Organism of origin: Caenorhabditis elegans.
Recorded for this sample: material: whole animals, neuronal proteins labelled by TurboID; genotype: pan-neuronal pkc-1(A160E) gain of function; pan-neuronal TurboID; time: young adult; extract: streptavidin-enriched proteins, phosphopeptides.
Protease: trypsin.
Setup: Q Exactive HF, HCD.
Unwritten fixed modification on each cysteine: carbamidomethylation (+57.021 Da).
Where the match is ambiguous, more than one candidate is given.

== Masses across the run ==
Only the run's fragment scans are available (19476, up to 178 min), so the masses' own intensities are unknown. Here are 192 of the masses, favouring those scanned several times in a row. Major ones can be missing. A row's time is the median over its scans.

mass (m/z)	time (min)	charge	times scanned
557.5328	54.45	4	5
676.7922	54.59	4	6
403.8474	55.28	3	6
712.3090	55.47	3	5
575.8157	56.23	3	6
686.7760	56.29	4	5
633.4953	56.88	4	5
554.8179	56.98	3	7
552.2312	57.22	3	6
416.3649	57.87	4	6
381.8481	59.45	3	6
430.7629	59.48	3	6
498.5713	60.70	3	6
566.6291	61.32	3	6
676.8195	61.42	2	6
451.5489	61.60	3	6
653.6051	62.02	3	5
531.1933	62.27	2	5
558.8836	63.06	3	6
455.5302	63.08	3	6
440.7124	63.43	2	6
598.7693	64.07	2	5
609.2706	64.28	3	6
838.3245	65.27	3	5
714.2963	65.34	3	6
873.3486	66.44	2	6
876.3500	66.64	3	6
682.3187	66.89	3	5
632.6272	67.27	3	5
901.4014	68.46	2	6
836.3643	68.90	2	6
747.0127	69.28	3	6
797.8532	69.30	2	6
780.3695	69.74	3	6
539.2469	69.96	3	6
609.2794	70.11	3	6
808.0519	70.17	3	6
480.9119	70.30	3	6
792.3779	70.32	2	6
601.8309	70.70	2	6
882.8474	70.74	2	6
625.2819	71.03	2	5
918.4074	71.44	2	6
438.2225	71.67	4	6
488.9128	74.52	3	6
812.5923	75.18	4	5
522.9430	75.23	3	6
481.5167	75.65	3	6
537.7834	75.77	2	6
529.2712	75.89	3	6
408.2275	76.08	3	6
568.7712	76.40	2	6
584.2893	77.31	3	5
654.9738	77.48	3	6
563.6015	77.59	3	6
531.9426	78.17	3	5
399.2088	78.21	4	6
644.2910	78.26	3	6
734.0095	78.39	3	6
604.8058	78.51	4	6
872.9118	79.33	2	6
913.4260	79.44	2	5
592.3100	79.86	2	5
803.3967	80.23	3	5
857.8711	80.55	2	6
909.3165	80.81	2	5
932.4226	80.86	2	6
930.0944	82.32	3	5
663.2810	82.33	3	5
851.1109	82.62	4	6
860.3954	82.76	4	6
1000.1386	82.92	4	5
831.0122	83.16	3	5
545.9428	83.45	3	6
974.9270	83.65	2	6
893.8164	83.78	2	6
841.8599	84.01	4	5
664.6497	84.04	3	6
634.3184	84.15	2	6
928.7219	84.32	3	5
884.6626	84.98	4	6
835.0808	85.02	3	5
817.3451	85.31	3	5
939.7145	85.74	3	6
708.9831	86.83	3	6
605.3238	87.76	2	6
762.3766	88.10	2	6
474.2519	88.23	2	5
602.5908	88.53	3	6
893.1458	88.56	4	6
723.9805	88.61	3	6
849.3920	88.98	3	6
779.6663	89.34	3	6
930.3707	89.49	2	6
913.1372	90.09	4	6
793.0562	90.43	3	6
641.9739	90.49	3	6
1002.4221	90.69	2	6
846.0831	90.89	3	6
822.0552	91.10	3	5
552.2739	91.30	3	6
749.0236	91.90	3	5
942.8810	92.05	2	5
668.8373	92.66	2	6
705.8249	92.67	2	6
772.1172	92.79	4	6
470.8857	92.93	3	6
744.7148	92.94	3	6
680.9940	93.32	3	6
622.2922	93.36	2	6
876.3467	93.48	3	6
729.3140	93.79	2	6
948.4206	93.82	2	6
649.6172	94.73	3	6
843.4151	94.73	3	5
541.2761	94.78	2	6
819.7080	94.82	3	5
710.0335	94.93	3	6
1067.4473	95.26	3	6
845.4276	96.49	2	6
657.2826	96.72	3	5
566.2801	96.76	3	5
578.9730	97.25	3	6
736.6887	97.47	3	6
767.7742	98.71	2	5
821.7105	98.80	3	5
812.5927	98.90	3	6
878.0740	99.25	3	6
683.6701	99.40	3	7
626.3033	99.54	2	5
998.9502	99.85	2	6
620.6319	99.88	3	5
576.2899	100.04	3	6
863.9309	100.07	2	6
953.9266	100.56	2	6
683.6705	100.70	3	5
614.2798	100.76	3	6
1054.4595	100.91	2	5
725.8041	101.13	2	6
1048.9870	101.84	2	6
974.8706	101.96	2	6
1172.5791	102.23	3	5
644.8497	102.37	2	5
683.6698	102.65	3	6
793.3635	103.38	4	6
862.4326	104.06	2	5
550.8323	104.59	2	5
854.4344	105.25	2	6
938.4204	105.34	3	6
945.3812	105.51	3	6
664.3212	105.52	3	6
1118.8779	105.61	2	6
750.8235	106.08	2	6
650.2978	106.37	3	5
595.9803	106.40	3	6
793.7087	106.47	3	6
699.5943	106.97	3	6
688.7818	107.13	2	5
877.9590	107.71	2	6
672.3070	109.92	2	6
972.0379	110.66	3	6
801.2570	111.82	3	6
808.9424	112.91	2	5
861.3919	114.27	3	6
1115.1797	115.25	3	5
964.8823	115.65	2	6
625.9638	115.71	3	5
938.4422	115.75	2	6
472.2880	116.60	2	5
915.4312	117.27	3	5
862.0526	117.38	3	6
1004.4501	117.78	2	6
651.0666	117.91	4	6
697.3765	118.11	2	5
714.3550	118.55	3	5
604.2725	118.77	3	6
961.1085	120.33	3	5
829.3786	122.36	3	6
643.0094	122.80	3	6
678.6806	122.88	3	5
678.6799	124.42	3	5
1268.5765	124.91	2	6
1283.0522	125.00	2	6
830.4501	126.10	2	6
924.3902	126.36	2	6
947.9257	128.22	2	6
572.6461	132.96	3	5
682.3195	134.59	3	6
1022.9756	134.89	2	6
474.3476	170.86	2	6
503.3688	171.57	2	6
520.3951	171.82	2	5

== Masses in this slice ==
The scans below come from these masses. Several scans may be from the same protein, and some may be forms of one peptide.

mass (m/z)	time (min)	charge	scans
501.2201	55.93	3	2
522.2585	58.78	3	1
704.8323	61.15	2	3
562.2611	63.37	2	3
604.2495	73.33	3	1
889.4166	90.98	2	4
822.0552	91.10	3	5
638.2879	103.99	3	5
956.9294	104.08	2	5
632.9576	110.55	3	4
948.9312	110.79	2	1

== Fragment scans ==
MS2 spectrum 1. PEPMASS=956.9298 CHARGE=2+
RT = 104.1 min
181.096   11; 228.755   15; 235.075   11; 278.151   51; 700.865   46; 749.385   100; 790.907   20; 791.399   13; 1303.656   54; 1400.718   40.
Peptide matches:
* SM[+15.9949]T[+79.9663]PPPFETAAANAAAAAK (prob. 60%)
From: Intracellular phospholipase A1 (ipla-1, G5EEM9), if the peptide is right
Peak identities:
b2: 235.08
y15(2+): 700.87
y16(2+): 749.39
y17-98(2+): 790.91
y14: 1303.66
y15: 1400.72

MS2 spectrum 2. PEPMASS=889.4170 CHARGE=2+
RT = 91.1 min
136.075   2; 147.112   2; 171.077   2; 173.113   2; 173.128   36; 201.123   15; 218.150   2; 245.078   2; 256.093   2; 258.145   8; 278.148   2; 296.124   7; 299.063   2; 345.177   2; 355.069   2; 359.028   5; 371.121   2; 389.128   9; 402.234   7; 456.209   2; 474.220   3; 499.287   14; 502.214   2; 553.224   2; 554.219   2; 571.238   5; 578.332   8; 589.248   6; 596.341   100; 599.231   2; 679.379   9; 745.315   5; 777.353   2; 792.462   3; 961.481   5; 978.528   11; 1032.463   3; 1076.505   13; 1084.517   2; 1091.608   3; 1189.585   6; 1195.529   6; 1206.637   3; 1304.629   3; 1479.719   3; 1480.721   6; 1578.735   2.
Peptide matches:
* SIGSEDIDALT[+79.9663]PPPSAK (prob. 99%)
From: Isoform a of Guanine nucleotide exchange factor subunit R06F6.8 (R06F6.8, Q09417-2)
Peak identities:
y1: 147.11
a2: 173.13
b2: 201.12
y2: 218.15
int(ED): 245.08
b3: 258.15
b4: 345.18
int(GSED): 389.13
y4: 402.23
b5-18: 456.21
b5: 474.22
y5: 499.29
b6-18: 571.24
y6-18: 578.33
b6: 589.25
y6: 596.34
y7-98: 679.38
y7: 777.35
y8-98: 792.46
y9: 961.48
y10-98: 978.53
y10: 1076.51
b11-98: 1084.52
y11-98: 1091.61
y11: 1189.59
y12-98: 1206.64
y15-98: 1479.72

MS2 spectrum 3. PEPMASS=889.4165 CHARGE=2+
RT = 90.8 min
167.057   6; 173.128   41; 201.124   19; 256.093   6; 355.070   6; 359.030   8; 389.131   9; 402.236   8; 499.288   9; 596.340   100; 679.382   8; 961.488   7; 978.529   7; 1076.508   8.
The same precursor as scan 2 and at about the same time. Shared peaks include scan 2's b2, y4, y5, y6, y9 and y10.
Peptide matches:
* SIGSEDIDALT[+79.9663]PPPSAK (prob. 90%)
From: Isoform a of Guanine nucleotide exchange factor subunit R06F6.8 (R06F6.8, Q09417-2)
Peak identities:
a2: 173.13
b2: 201.12
int(GSED): 389.13
y4: 402.24
y5: 499.29
y6: 596.34
y7-98: 679.38
y9: 961.49
y10-98: 978.53
y10: 1076.51

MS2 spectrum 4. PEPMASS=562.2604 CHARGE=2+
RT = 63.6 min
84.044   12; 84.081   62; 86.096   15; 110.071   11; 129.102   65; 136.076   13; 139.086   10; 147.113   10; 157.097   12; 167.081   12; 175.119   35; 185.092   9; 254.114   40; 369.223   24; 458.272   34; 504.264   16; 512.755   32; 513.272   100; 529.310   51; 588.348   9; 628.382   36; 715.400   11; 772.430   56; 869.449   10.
Peptide matches:
* S[+79.9663]PSGSVAPSVR (prob. 70%)
* SPS[+79.9663]GSVAPSVR (prob. 25%)
These differ only in where the modification sits.
From: SAP domain-containing ribonucleoprotein (ccar-1, A0A0S4XR43)
Peak identities for the leading candidate:
int(PS-28): 157.10
b2-98: 167.08
y1: 175.12
int(PS): 185.09
b3-98: 254.11
y4: 458.27
prec-98(2+): 513.27
y5: 529.31
y6: 628.38
y8: 772.43

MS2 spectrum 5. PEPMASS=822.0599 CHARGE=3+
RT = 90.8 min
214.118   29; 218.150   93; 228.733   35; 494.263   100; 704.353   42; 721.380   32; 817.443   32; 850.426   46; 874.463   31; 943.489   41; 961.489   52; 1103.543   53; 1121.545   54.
Peptide matches:
* KTQSTASLGSVNATS[+79.9663]TENIEFAK (prob. 55%)
* KTQSTASLGSVNAT[+79.9663]STENIEFAK (prob. 30%)
These differ only in where the modification sits.
From: Intracellular phospholipase A1 (ipla-1, G5EEM9)
Peak identities for the leading candidate:
b4-18(2+): 214.12
y2: 218.15
y4: 494.26
b7: 704.35
y6: 721.38
b8: 817.44
y7: 850.43
b9: 874.46
b10-18: 943.49
b10: 961.49
y10-98: 1121.55

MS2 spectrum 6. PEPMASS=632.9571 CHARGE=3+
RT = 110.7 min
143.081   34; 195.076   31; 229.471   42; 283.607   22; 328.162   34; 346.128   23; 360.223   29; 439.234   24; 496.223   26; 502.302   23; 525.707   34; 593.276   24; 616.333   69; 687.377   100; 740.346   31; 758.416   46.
Peptide matches:
* SMT[+79.9663]PPPFETAAANAAAAAK (prob. 55%)
* S[+79.9663]MTPPPFETAAANAAAAAK (prob. 35%)
These differ only in where the modification sits.
From: Intracellular phospholipase A1 (ipla-1, G5EEM9)
Peak identities for the leading candidate:
int(AA): 143.08
int(AAAN): 328.16
y4: 360.22
int(PPPF): 439.23
b5-98: 496.22
y6: 502.30
b6-98: 593.28
y7: 616.33
y8: 687.38
b7-98: 740.35
y9: 758.42

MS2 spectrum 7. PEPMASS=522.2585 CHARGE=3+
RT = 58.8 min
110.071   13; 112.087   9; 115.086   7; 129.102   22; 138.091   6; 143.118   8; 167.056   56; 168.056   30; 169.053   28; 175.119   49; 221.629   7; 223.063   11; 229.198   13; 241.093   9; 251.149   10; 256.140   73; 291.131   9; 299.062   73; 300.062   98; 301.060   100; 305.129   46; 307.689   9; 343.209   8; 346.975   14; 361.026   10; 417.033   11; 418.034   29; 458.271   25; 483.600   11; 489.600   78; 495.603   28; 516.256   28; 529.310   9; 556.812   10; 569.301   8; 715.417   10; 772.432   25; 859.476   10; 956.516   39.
Peptide matches:
* RERS[+79.9663]PSGSVAPSVR (prob. 99%)
From: SAP domain-containing ribonucleoprotein (ccar-1, A0A0S4XR43)
Peak identities:
Imm-R-17: 112.09
y1: 175.12
b3(2+): 221.63
b4-98(2+): 256.14
b4(2+): 305.13
y3-18: 343.21
y4: 458.27
prec-98(3+): 489.60
prec-18(3+): 516.26
y5: 529.31
y7: 715.42
y8: 772.43
y9: 859.48
y10: 956.52

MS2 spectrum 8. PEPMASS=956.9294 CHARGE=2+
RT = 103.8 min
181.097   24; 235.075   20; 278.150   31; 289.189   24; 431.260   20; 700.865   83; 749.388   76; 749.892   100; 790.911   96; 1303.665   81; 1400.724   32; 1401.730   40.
Peptide matches:
* SM[+15.9949]T[+79.9663]PPPFETAAANAAAAAK (prob. 90%)
From: Intracellular phospholipase A1 (ipla-1, G5EEM9)
Peak identities:
b2: 235.08
y3: 289.19
y5: 431.26
y15(2+): 700.87
y16(2+): 749.39
y16(2+)+i: 749.89
y17-98(2+): 790.91
y14: 1303.67
y15: 1400.72
y15+i: 1401.73

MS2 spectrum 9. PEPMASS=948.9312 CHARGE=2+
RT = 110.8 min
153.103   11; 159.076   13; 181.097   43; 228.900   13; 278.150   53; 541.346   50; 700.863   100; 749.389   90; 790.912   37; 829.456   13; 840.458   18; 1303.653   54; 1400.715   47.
Relative to scan 8, this peptide measures about 16.00 Da lighter. The peaks in common include scan 8's y14, y15, y15(2+) and y16(2+).
Peptide matches:
* SMT[+79.9663]PPPFETAAANAAAAAK (prob. 50%)
* S[+79.9663]MTPPPFETAAANAAAAAK (prob. 35%)
These differ only in where the modification sits.
From: Intracellular phospholipase A1 (ipla-1, G5EEM9)
Peak identities for the leading candidate:
y15(2+): 700.86
y16(2+): 749.39
y17-98(2+): 790.91
y10: 829.46
y14: 1303.65
y15: 1400.72

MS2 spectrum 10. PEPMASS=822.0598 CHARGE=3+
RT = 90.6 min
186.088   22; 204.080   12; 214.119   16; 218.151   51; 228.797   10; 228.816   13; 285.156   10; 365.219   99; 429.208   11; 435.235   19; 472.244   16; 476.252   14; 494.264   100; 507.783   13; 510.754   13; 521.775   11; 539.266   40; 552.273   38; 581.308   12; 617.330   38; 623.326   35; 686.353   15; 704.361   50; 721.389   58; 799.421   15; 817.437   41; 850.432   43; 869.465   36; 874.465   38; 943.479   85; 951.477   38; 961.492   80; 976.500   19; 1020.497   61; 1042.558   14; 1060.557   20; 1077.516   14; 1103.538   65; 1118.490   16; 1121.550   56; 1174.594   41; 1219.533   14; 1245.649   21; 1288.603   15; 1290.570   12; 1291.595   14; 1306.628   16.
Peptide matches:
* KTQSTASLGSVNATST[+79.9663]ENIEFAK (prob. 50%)
* KTQSTASLGSVNATS[+79.9663]TENIEFAK (prob. 50%)
These differ only in where the modification sits.
From: Intracellular phospholipase A1 (ipla-1, G5EEM9)
Peak identities for the leading candidate:
int(NA): 186.09
b4-18(2+): 214.12
y2: 218.15
int(VNA): 285.16
y3: 365.22
b10-18(2+): 472.24
y4-18: 476.25
y4: 494.26
y9-98(2+): 510.75
b11-18(2+): 521.78
b6: 617.33
b13(2+): 623.33
b7-18: 686.35
b7: 704.36
y6: 721.39
b8-18: 799.42
b8: 817.44
y7: 850.43
b9: 874.47
b10-18: 943.48
b10: 961.49
y9-98: 1020.50
b11-18: 1042.56
b11: 1060.56
y9: 1118.49
y10-98: 1121.55
b12: 1174.59
y10: 1219.53
b13: 1245.65
y11: 1290.57
y12-98: 1306.63

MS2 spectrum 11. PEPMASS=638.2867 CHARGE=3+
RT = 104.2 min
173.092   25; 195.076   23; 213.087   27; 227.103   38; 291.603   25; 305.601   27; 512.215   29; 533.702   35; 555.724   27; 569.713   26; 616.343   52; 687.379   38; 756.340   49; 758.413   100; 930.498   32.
Peptide matches:
* S[+79.9663]M[+15.9949]TPPPFETAAANAAAAAK (prob. 50%)
* SM[+15.9949]T[+79.9663]PPPFETAAANAAAAAK (prob. 40%)
These differ only in where the modification sits.
From: Intracellular phospholipase A1 (ipla-1, G5EEM9)
Peak identities for the leading candidate:
int(TA): 173.09
b5-98: 512.22
y7: 616.34
y8: 687.38
b7-98: 756.34
y9: 758.41
y11: 930.50

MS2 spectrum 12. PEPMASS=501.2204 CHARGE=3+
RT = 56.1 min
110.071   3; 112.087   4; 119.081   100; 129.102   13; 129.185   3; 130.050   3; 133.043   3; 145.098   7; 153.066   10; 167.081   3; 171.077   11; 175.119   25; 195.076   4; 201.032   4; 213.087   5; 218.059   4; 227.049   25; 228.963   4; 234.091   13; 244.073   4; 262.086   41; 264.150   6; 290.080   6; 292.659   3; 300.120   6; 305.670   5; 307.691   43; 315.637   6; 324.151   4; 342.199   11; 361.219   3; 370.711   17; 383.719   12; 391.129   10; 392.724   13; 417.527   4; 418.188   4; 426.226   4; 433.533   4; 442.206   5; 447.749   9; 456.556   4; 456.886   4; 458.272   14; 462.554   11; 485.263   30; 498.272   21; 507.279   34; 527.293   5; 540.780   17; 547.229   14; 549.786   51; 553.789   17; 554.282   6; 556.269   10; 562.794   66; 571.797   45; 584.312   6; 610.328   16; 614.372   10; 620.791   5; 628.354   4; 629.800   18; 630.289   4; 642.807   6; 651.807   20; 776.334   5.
Peptide matches:
* TCETQTS[+79.9663]PSVRR (prob. 95%)
From: WW domain-containing protein (CELE_Y92H12BM.1, G4SNJ8)
Peak identities:
Imm-R-17: 112.09
Imm-C(cam): 133.04
y1: 175.12
a2: 234.09
b2-18: 244.07
b2: 262.09
y5(2+): 307.69
y6-98(2+): 342.20
b3: 391.13
y7-98(2+): 392.72
y9-98(2+): 507.28
y9(2+): 556.27
y10-98(2+): 571.80
y5: 614.37
y10(2+): 620.79

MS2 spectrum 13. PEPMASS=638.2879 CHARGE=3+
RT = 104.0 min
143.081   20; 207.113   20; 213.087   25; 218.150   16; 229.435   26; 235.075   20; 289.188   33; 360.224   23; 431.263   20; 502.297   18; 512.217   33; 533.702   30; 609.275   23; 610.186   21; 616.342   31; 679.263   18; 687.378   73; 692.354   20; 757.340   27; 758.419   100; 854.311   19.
The same neutral mass as scan 8, at another charge and at about the same time. Recurring here: scan 8's b2, y3 and y5.
Peptide matches:
* SM[+15.9949]T[+79.9663]PPPFETAAANAAAAAK (prob. 95%)
From: Intracellular phospholipase A1 (ipla-1, G5EEM9)
Peak identities:
int(AA): 143.08
y2: 218.15
b2: 235.08
y3: 289.19
y4: 360.22
y5: 431.26
y6: 502.30
b5-98: 512.22
b6-98: 609.28
b5: 610.19
y7: 616.34
y8: 687.38
y15-17(2+): 692.35
y9: 758.42
b7: 854.31

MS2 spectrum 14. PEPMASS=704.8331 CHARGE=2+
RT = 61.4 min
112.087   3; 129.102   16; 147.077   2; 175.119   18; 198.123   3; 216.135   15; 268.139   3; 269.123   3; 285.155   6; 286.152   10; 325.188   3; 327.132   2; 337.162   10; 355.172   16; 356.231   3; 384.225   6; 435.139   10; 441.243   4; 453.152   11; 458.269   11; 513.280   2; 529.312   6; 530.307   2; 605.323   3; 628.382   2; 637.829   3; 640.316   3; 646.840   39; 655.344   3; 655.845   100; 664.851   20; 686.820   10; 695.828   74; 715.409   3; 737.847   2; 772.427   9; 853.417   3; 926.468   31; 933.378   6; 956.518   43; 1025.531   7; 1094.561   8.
Compared with scan 7, the neutral mass is about 156.10 Da lighter. Shared peaks include that scan's y1, y4, y5, y7, y8 and y10.
Peptide matches:
* ERS[+79.9663]PSGSVAPSVR (prob. 99%)
From: SAP domain-containing ribonucleoprotein (ccar-1, A0A0S4XR43)
Peak identities:
Imm-R-17: 112.09
y1: 175.12
b2-18: 268.14
b2-17: 269.12
b2: 286.15
b3-98: 355.17
b3-18: 435.14
y4-17: 441.24
b3: 453.15
y4: 458.27
y11-98(2+): 513.28
y5: 529.31
y6: 628.38
y12(2+): 640.32
prec-98(2+): 655.85
prec-18(2+): 695.83
y7: 715.41
y8: 772.43
b9-98: 853.42
b9-18: 933.38
y10: 956.52
y11-98: 1025.53

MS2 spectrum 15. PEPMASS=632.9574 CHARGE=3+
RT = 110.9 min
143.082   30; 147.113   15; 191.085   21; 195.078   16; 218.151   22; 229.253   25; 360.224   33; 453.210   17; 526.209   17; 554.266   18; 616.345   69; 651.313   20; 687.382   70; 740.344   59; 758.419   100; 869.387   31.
Against scan 13, this peptide measures about 15.99 Da lighter. The peaks in common include that scan's y2, y4, y7, y8 and y9.
Peptide matches:
* SMT[+79.9663]PPPFETAAANAAAAAK (prob. 55%)
* S[+79.9663]MTPPPFETAAANAAAAAK (prob. 30%)
These differ only in where the modification sits.
From: Intracellular phospholipase A1 (ipla-1, G5EEM9)
Peak identities for the leading candidate:
int(AA): 143.08
y1: 147.11
a2: 191.09
y2: 218.15
y4: 360.22
y7: 616.35
y8: 687.38
b7-98: 740.34
y9: 758.42
b8-98: 869.39

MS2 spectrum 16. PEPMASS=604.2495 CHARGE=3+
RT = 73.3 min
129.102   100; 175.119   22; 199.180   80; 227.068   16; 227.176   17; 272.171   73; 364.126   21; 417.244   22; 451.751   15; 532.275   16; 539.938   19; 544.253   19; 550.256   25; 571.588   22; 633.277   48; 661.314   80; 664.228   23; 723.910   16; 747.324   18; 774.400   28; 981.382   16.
Peptide matches:
* [+42.0106]-S[+79.9663]DHQDGM[+15.9949]KLEDIER (prob. 99%)
From: Splicing factor U2AF 65 kDa subunit (uaf-1, P90978)
Peak identities:
y1: 175.12
b2-98: 227.07
b3-98: 364.13
y3: 417.24
y7(2+): 451.75
y4: 532.28
prec-98(3+): 571.59
y5: 661.31
b6-98: 664.23
y6: 774.40

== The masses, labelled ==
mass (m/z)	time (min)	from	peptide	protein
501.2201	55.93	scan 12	TCETQTS[+79.9663]PSVRR	WW domain-containing protein (G4SNJ8)
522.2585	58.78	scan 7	RERS[+79.9663]PSGSVAPSVR	ccar-1
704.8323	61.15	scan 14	ERS[+79.9663]PSGSVAPSVR	ccar-1
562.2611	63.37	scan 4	S[+79.9663]PSGSVAPSVR (site uncertain)	ccar-1
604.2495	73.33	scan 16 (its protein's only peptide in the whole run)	[+42.0106]-S[+79.9663]DHQDGM[+15.9949]KLEDIER	uaf-1 (rests on one peptide)
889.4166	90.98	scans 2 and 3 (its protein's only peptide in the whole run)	SIGSEDIDALT[+79.9663]PPPSAK	R06F6.8 (rests on one peptide)
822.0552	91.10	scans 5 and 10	KTQSTASLGSVNATS[+79.9663]TENIEFAK (site uncertain)	ipla-1
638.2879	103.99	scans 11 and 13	SM[+15.9949]T[+79.9663]PPPFETAAANAAAAAK	ipla-1
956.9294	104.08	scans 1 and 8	SM[+15.9949]T[+79.9663]PPPFETAAANAAAAAK	ipla-1
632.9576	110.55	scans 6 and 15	SMT[+79.9663]PPPFETAAANAAAAAK (site uncertain)	ipla-1
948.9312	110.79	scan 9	SMT[+79.9663]PPPFETAAANAAAAAK (site uncertain)	ipla-1

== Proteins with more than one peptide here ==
- Scans 4, 7 and 14: 3 peptides of SAP domain-containing ribonucleoprotein (ccar-1, A0A0S4XR43). These scans cover residues 290-303 of its 1215 residues.
- Scans 5, 6, 8, 9, 10, 11, 13 and 15: 2 peptides of Intracellular phospholipase A1 (ipla-1, G5EEM9). These scans cover residues 705-723 and 743-765 of its 840 residues. Scan 1 may belong here too.